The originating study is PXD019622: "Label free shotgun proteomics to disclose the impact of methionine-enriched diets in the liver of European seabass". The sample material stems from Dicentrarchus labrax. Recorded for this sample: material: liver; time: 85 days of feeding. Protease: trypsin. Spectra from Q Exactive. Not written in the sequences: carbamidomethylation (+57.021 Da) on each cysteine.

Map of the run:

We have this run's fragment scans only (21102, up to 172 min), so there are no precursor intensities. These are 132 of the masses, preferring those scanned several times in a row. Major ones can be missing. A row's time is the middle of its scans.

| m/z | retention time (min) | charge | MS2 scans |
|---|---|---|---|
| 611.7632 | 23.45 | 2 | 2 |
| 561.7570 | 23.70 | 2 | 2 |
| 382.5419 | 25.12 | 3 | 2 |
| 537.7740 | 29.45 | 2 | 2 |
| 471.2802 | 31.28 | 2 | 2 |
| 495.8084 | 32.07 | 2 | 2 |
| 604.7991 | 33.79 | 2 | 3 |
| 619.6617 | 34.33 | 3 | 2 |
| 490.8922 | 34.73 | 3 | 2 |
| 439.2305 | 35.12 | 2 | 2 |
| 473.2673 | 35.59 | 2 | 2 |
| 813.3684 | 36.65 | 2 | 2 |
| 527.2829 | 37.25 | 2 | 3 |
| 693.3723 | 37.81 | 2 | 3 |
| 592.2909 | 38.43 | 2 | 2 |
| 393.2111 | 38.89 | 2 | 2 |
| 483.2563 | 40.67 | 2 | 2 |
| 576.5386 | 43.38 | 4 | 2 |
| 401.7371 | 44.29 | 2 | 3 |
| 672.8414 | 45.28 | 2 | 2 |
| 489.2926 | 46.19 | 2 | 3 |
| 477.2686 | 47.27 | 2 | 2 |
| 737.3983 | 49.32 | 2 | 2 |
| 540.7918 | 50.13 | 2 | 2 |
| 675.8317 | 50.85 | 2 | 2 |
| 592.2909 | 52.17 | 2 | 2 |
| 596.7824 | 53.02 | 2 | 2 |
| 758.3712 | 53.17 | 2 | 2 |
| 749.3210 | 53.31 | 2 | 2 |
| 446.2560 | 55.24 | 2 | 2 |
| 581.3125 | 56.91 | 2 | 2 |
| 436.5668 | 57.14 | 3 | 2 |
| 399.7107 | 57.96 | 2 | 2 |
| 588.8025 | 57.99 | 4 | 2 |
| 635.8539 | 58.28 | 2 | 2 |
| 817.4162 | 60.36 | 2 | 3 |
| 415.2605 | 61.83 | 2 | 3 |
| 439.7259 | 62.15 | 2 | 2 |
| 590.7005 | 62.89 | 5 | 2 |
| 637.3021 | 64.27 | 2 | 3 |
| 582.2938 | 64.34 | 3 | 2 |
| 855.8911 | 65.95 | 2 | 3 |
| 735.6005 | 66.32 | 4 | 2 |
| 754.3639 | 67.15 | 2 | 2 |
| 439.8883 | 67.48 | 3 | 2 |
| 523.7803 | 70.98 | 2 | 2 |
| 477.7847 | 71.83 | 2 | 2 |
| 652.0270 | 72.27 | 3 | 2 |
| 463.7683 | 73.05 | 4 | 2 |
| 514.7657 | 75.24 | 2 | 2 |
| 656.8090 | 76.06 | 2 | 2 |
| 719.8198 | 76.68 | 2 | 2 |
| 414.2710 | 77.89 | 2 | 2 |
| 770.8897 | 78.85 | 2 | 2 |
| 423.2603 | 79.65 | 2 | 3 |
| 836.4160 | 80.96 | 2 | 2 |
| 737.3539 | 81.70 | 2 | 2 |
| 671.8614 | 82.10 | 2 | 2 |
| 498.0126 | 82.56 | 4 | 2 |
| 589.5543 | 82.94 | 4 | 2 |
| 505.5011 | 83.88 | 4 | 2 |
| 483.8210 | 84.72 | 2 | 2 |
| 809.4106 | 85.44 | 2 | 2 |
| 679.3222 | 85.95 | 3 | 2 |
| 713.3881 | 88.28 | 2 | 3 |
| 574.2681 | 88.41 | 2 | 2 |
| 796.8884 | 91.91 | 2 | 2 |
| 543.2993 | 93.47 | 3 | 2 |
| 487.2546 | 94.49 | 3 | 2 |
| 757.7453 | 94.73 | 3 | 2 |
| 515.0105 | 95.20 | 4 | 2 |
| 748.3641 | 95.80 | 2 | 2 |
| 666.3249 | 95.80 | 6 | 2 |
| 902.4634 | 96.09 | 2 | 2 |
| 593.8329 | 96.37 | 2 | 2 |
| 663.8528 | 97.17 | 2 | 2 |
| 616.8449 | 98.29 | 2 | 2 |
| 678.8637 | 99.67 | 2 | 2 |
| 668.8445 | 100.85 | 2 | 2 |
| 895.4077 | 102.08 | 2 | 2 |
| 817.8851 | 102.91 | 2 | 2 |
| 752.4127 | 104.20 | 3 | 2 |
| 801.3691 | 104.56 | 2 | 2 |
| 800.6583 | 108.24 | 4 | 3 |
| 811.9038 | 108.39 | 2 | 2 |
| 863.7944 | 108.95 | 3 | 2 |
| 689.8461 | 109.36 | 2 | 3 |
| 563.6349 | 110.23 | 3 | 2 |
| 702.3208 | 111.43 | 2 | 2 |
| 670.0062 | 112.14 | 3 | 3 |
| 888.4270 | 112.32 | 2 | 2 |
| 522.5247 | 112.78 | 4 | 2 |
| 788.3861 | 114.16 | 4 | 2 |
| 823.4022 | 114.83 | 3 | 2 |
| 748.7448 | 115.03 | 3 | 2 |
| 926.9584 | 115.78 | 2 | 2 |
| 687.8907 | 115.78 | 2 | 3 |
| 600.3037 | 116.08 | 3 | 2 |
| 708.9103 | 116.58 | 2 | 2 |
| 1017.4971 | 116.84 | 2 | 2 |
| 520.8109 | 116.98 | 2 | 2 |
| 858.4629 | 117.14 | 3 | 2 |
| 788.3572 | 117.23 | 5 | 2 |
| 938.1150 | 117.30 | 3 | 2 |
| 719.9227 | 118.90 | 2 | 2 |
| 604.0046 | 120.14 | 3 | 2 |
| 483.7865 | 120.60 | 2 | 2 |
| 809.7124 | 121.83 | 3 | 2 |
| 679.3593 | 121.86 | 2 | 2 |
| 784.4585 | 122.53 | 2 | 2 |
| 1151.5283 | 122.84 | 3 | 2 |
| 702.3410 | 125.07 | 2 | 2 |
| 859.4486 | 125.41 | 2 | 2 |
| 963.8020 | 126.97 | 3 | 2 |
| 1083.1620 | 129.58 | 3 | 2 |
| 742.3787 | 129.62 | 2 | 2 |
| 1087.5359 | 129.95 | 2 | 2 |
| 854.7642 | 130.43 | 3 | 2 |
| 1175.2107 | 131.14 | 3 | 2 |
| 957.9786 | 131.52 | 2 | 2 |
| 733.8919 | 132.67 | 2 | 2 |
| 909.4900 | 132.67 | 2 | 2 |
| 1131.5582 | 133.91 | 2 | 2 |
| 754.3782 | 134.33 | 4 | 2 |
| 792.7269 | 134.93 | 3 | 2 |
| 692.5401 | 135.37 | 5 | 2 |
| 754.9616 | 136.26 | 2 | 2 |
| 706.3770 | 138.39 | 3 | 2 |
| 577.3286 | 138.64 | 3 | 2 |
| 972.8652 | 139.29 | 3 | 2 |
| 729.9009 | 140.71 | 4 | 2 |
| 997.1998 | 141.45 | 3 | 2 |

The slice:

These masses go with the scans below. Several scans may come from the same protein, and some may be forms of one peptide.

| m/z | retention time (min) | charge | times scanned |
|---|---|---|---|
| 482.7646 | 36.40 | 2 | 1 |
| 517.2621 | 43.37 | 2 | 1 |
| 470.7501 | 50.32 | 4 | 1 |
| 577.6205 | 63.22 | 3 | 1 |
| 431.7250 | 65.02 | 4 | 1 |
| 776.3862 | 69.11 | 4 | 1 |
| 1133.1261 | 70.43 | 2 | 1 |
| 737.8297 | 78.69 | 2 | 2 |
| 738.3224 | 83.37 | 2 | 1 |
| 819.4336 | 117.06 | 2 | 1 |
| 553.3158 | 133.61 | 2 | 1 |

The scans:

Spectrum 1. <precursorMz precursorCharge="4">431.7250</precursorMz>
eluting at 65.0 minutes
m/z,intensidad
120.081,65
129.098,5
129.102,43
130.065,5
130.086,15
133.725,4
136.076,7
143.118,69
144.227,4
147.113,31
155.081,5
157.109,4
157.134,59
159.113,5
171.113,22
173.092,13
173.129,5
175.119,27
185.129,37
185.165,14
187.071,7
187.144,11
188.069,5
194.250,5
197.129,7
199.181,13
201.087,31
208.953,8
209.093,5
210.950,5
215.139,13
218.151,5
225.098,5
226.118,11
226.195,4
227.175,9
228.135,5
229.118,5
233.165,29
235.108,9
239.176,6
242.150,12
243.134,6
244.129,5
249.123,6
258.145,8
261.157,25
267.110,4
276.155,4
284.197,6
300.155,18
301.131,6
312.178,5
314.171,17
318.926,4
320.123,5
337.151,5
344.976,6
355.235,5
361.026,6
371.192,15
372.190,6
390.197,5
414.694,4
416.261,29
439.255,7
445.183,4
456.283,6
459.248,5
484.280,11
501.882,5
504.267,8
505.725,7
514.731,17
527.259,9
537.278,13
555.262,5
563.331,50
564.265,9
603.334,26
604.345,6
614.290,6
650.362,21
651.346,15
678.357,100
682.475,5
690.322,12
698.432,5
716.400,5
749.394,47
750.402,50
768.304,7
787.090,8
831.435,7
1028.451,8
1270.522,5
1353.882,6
Ion assignments: y1 147.113; y2 261.157; y3 390.197; y4 527.259; y5 690.322; y9 1028.451; y9++ 514.731; y10++ 564.265; b2 171.113; b3 242.150; b4 371.192; b5 484.280; y1-H2O 129.102; y1-NH3 130.086; y2-NH3 244.129; y3-H2O 372.190; y5-NH3++ 337.151; y9-H2O++ 505.725; y10-H2O++ 555.262; a2 143.118; a5 456.283; int LAE 314.171; int GSHY 445.183; Y immonium 136.076
Plausible peptides:
#1 GLAELLVGGSHYHENK (prob. 99%)

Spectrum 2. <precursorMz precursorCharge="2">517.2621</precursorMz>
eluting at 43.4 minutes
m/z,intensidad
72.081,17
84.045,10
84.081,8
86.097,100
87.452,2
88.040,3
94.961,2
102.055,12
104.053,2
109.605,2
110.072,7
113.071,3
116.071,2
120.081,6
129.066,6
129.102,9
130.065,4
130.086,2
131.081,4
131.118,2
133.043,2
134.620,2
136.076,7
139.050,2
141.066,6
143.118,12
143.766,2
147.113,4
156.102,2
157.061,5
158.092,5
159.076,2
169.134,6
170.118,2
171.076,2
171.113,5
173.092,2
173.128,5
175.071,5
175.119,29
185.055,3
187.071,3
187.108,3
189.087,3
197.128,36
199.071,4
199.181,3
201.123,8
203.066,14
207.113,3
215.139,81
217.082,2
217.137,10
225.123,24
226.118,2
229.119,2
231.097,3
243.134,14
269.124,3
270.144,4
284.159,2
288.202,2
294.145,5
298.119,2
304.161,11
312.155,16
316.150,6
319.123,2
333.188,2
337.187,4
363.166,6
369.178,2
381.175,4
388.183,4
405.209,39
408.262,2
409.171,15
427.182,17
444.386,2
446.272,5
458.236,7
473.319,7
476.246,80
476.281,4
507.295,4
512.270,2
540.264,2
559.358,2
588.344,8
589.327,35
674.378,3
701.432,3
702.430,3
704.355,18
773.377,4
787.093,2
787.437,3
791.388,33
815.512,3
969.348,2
Ion assignments: y1 175.119; y2 304.161; y3 405.209; y4 476.246; y5 589.327; y6 704.355; y7 791.388; b2 243.134; y1-NH3 158.092; y3-NH3 388.183; y4-H2O 458.236; y7-H2O 773.377; b2-H2O 225.123; b3-H2O 312.155; b4-H2O 427.182; b5-H2O 540.264; a1 102.055; a2 215.139; int AT 173.092; int LS-CO 173.128; int SD-CO 175.071; int SD-H2O 185.055; int LS 201.123; int SD 203.066; int DL 229.119; int TE 231.097; int LSD 316.150; E-H2O immonium 84.045; L/I immonium 86.097; D immonium 88.040
Plausible peptides:
#1 ELSDLATER (prob. 99%)

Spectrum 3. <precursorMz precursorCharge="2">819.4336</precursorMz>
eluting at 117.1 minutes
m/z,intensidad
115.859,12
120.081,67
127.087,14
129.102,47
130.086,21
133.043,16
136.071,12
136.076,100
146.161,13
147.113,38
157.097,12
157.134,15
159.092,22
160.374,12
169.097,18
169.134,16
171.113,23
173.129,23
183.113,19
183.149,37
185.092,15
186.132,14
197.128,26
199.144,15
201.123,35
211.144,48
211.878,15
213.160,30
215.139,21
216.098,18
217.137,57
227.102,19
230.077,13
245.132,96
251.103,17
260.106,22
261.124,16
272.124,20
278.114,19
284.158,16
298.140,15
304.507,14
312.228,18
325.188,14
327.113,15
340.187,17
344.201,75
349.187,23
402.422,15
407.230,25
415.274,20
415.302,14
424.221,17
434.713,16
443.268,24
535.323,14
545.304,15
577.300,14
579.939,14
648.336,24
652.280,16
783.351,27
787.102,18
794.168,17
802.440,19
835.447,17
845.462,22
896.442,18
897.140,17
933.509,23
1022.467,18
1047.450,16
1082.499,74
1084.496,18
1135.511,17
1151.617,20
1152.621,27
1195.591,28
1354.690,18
Ion assignments: y1 147.113; y7 783.351; y8 896.442; y10 1082.499; y11 1195.591; b2 245.132; b3 344.201; b4 443.268; y1-H2O 129.102; y1-NH3 130.086; y5-NH3 652.280; a2 217.137; a4 415.274; int GGT 216.098; int IVV 312.228; Y immonium 136.076
Plausible peptides:
#1 MIVVLGEIGGTEEYK (prob. 40%)
#2 KLSNSLFRDSQSQK (prob. 15%)

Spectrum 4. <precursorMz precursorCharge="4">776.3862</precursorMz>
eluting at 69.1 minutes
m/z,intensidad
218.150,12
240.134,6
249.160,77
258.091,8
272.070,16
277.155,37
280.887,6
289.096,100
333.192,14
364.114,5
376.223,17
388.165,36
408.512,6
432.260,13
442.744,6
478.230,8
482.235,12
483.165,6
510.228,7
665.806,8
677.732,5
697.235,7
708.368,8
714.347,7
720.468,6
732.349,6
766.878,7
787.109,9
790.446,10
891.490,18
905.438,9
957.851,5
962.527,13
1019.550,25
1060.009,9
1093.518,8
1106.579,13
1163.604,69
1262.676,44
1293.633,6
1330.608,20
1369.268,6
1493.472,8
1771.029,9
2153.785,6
Ion assignments: y2 218.150; y7 732.349; y13 1330.608; y13++ 665.806; y20++ 1060.009; b2 277.155; b3 376.223; y7-H2O 714.347; a2 249.160; int GYKE 478.230
Plausible peptides:
#1 YIVVVTDGHPITGYKEPCGGVQEAANEAK (prob. 90%)

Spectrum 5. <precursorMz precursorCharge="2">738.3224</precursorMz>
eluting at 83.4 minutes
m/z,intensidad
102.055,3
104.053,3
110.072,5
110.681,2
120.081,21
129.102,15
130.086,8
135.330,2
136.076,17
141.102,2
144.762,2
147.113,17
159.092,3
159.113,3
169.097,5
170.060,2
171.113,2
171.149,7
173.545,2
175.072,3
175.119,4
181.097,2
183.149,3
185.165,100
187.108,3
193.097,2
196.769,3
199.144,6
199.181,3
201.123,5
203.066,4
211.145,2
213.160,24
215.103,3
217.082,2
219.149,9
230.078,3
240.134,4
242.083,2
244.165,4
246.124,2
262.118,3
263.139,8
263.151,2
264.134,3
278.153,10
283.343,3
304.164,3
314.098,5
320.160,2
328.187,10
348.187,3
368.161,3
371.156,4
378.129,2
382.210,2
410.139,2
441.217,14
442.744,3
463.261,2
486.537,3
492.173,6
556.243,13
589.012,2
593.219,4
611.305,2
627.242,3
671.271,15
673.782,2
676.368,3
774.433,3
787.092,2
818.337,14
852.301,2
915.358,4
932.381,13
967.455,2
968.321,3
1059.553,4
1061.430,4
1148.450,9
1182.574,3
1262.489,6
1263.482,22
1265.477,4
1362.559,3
Ion assignments: y1 147.113; y2 278.153; y3 441.217; y4 556.243; y5 671.271; y6 818.337; y7 932.381; y8 1061.430; y9 1148.450; y10 1263.482; y11 1362.559; b2 213.160; b3 328.187; y1-H2O 129.102; y1-NH3 130.086; y7-NH3 915.358; a2 185.165; int DS-CO 175.072; int VD-CO 187.108; int DS 203.066; int VD 215.103; int SQ[Deamidated] 217.082; int NF 262.118; int FDD 378.129; int DYM 410.139; int NFDD 492.173; M immonium 104.053; F immonium 120.081; Y immonium 136.076
Plausible peptides:
#1 LVDSQ[Deamidated]NFDDYMK (prob. 90%)
#2 LVDSQN[Deamidated]FDDYMK (prob. 10%)

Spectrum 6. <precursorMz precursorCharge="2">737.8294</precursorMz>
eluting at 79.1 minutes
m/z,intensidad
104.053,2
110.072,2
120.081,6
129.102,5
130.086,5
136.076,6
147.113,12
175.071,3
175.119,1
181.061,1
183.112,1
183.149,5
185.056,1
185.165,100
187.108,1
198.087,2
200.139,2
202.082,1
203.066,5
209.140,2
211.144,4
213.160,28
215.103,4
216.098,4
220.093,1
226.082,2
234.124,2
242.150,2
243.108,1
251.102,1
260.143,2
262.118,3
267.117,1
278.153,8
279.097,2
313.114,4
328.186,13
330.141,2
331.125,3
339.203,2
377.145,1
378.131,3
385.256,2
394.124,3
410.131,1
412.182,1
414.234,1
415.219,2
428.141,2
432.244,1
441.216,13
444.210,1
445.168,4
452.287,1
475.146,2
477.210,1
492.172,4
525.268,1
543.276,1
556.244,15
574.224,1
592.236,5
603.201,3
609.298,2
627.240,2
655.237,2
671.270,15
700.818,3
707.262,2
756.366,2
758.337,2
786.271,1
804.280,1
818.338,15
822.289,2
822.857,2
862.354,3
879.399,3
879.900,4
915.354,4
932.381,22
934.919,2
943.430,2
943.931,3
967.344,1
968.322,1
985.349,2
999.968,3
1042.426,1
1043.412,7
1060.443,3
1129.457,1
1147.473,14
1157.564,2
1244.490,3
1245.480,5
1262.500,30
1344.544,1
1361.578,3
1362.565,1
Against scan 5, the neutral mass is about 0.99 Da lighter. The peaks in common include scan 5's b3, y1, y2, y3, y4, y5, y6 and y7. Shifted by that mass: scan 5's y8 to 1060.443, y9 to 1147.473, y10 to 1262.500, y11 to 1361.578.
Ion assignments: y1 147.113; y2 278.153; y3 441.216; y4 556.244; y5 671.270; y6 818.338; y7 932.381; y8 1060.443; y9 1147.473; y10 1262.500; y11 1361.578; b2 213.160; b3 328.186; b4 415.219; b5 543.276; y1-H2O 129.102; y1-NH3 130.086; y2-H2O 260.143; y7-NH3 915.354; y8-H2O 1042.426; y8-NH3 1043.412; y9-H2O 1129.457; y10-H2O 1244.490; y10-NH3 1245.480; y11-NH3 1344.544; b5-H2O 525.268; a2 185.165; int DS-CO 175.071; int DS-H2O 185.056; int VD-CO 187.108; int SQ-H2O 198.087; int DS 203.066; int VD 215.103; int SQ 216.098; int NF-CO 234.124; int QN 243.108; int DY-CO 251.102; int NF 262.118; int DY 279.097; int DSQ-H2O 313.114; int SQN 330.141; int DSQ 331.125; int NFD 377.145; int FDD 378.131; int DDY 394.124; int DSQN 445.168; int SQNF 477.210; int NFDD 492.172; M immonium 104.053; F immonium 120.081; Y immonium 136.076
Plausible peptides:
#1 LVDSQNFDDYMK (prob. 99%)

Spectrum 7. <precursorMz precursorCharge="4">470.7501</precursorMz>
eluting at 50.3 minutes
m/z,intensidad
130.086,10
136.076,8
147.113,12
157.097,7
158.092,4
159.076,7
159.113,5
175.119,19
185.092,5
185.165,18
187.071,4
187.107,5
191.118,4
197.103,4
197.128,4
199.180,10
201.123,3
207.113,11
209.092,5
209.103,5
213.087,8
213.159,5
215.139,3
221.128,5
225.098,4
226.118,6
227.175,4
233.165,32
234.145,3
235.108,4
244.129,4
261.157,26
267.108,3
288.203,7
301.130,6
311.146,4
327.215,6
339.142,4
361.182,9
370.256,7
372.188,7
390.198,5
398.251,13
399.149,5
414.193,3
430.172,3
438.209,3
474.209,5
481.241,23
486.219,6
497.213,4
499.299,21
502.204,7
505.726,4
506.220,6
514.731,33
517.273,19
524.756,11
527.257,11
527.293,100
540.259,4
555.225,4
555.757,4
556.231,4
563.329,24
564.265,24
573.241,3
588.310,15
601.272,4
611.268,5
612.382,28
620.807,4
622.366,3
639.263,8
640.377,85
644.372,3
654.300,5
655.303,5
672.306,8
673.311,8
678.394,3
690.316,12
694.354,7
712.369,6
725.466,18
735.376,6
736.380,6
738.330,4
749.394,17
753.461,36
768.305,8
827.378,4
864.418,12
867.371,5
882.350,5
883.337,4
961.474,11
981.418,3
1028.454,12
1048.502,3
Against scan 1, the neutral mass is about 156.10 Da heavier. Recurring here: scan 1's y1, y2, y3, y4, y5, y9, y9++ and y10++. Shifted by that mass: that scan's b2 to 327.215 (b3 here), b3 to 398.251 (b4 here), b4 to 527.293 (b5 here), b5 to 640.377 (b6 here).
Ion assignments: y1 147.113; y2 261.157; y3 390.198; y4 527.257; y5 690.316; y6 827.378; y6++ 414.193; y8++ 486.219; y9 1028.454; y9++ 514.731; y10++ 564.265; y11++ 620.807; b3 327.215; b4 398.251; b5 527.293; b6 640.377; b7 753.461; y1-NH3 130.086; y2-NH3 244.129; y3-H2O 372.188; y5-H2O 672.306; y9-H2O++ 505.726; y9-NH3++ 506.220; y10-NH3++ 555.757; b2-NH3 197.103; b4-NH3++ 191.118; b6-H2O 622.366; a4 370.256; a5 499.299; a6 612.382; a7 725.466; int VG 157.097; int LV-CO 185.165; int LL-CO 199.180; int LV 213.159; int SH 225.098; int LL 227.175; int HE 267.108; int HY 301.130; int GGSH 339.142; int YHE 430.172; Y immonium 136.076
Plausible peptides:
#1 RGLAELLVGGSHYHENK (prob. 99%)

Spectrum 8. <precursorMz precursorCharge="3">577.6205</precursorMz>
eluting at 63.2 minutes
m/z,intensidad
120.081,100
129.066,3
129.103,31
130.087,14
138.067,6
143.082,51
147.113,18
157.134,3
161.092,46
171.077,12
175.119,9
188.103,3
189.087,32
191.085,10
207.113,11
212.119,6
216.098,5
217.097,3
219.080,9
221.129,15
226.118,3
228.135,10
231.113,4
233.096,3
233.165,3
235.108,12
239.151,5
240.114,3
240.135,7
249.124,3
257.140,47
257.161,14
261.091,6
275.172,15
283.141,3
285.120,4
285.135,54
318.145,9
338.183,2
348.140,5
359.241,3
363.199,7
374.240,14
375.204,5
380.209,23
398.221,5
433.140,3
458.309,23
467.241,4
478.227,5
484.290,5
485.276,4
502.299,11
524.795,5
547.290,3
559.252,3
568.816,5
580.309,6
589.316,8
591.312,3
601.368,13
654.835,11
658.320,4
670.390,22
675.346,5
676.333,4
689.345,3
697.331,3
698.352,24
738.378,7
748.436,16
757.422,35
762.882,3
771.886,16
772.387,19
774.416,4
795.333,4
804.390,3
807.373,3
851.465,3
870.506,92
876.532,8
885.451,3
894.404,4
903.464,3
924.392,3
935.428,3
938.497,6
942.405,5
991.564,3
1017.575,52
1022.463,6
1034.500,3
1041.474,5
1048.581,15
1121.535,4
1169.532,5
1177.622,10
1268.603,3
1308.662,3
Ion assignments: y1 147.113; y2 275.172; y3 374.240; y4 502.299; y5 601.368; y6 748.436; y7 876.532; y8 991.564; y9 1048.581; y9++ 524.795; y10 1177.622; y10++ 589.316; y11 1308.662; y11++ 654.835; y12++ 698.352; y13++ 771.886; b2 189.087; y1-H2O 129.103; y1-NH3 130.087; y2-H2O 257.161; y4-H2O 484.290; y4-NH3 485.276; y10-H2O++ 580.309; y12-H2O++ 689.345; y13-H2O++ 762.882; b2-H2O 171.077; b3-H2O 318.145; a2 161.092; int FVQ 375.204; int MEGD 433.140; F immonium 120.081; y13++ 13C 772.387
Plausible peptides:
#1 STFSMEGDKFVQVQK (prob. 99%)

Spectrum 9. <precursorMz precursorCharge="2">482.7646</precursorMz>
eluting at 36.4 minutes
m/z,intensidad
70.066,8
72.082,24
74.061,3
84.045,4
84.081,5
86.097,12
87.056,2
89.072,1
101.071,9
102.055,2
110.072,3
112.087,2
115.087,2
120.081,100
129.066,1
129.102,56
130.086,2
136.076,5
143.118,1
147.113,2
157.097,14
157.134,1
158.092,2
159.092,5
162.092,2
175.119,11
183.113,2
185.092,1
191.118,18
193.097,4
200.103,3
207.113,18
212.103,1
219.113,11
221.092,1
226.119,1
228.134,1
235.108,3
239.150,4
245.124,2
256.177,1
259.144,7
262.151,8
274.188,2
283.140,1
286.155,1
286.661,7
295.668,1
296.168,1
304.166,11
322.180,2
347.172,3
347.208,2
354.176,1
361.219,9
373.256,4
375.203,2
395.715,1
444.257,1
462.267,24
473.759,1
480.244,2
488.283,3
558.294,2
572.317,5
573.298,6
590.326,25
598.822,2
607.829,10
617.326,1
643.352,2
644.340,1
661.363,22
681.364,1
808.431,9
Ion assignments: y1 175.119; y2 262.151; y3 361.219; y4 462.267; y5 590.326; y5++ 295.668; y6 661.363; y7 808.431; b2 157.097; b3 304.166; b4 375.203; y1-NH3 158.092; y2-NH3 245.124; y4-H2O 444.257; y5-H2O 572.317; y5-NH3 573.298; y5-H2O++ 286.661; y6-H2O 643.352; y6-NH3 644.340; y6-H2O++ 322.180; y7-H2O++ 395.715; b3-H2O 286.155; a2 129.102; a4 347.208; precursor-H2O++ 473.759; int FA-CO 191.118; int AQ 200.103; int FA 219.113; int FAQ 347.172; V immonium 72.082; T immonium 74.061; Q-NH3 immonium 84.045; Q immonium 101.071; R-NH3 immonium 112.087; F immonium 120.081
Plausible peptides:
#1 GVFAQTVSR (prob. 99%)

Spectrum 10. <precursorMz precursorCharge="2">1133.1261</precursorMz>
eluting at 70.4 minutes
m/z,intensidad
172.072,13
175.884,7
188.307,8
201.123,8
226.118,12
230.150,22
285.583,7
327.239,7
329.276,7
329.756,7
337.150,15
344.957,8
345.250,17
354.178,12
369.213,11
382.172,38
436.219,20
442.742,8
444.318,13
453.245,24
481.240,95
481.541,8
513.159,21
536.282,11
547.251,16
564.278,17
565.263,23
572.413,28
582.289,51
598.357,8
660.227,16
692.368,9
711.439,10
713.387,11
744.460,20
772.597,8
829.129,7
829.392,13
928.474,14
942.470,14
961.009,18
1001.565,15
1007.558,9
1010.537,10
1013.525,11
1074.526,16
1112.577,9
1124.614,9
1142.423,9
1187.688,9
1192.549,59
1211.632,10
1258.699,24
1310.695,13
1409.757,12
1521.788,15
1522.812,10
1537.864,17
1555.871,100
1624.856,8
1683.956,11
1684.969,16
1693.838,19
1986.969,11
Ion assignments: y3 345.250; y4 444.318; y5 572.413; y7 744.460; y12 1258.699; y15 1555.871; y16 1683.956; b4 382.172; b5 481.240; b6 582.289; b10 1007.558; b15 1521.788; b17 1693.838; b19++ 961.009; b20++ 1010.537; y3-H2O 327.239; y15-H2O 1537.864; b6-H2O 564.278; b6-NH3 565.263; b7-H2O 692.368; a4 354.178; a5 453.245; precursor-NH3++ 1124.614; int GN 172.072; int VT 201.123; int TK 230.150; int PTVA 369.213; y16 13C 1684.969
Plausible peptides:
#1 [Gln->pyro-Glu]-QVGNVTKPTVAISQDGDKVVVK (prob. 90%)

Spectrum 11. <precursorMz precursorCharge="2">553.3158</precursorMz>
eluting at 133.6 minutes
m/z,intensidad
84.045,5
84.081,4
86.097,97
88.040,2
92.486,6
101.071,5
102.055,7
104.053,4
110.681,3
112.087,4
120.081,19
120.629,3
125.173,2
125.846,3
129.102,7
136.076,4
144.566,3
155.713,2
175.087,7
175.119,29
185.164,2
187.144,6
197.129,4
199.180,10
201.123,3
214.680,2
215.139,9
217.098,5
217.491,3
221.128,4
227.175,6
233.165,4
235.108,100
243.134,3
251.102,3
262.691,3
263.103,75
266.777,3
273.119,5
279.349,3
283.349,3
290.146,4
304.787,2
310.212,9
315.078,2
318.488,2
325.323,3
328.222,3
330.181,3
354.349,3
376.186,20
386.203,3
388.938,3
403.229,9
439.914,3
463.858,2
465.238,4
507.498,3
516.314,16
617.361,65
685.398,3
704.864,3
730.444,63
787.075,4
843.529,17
Ion assignments: y1 175.119; y2 290.146; y3 403.229; y4 516.314; y5 617.361; y6 730.444; y7 843.529; b2 263.103; b3 376.186; y2-NH3 273.119; y3-NH3 386.203; b6-H2O 685.398; a1 88.040; a2 235.108; int IT-CO 187.144; int IT-H2O 197.129; int II-CO 199.180; int IT 215.139; int II 227.175; int IIT-H2O 310.212; int IIT 328.222; L/I immonium 86.097; R-NH3 immonium 112.087; F immonium 120.081
Plausible peptides:
#1 DFIITLIDR (prob. 99%)

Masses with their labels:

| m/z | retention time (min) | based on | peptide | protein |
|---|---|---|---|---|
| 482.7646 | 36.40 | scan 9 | GVFAQTVSR | col6a1 |
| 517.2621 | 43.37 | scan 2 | ELSDLATER | col6a1 |
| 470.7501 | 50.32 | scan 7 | RGLAELLVGGSHYHENK | col6a1 |
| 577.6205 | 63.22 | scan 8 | STFSMEGDKFVQVQK | fabp7a |
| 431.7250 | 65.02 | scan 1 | GLAELLVGGSHYHENK | col6a1 |
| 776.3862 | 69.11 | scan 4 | YIVVVTDGHPITGYKEPCGGVQEAANEAK | col6a1 |
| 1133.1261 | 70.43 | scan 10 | [Gln->pyro-Glu]-QVGNVTKPTVAISQDGDKVVVK | fabp7a |
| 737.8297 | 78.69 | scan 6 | LVDSQNFDDYMK | fabp7a |
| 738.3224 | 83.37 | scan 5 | LVDSQ[Deamidated]NFDDYMK (site uncertain) | fabp7a |
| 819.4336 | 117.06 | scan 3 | MIVVLGEIGGTEEYK (only a guess) | ATP-citrate synthase (A0A8C4HXR0), if the peptide is right |
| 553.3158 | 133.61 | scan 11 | DFIITLIDR | col6a1 |

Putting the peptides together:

- Scans 1, 2, 4, 7, 9 and 11: 6 peptides of VWFA domain-containing protein (col6a1, A0A8P4GLQ6). These scans cover residues 98-106, 131-176, 627-635 and 996-1004 of its 1009 residues.
- Scans 5, 6, 8 and 10: 3 peptides of Cellular retinoic acid-binding protein 1 (fabp7a, A0A8P4KRT7). These scans cover residues 11-22, 32-53 and 83-97 of its 132 residues.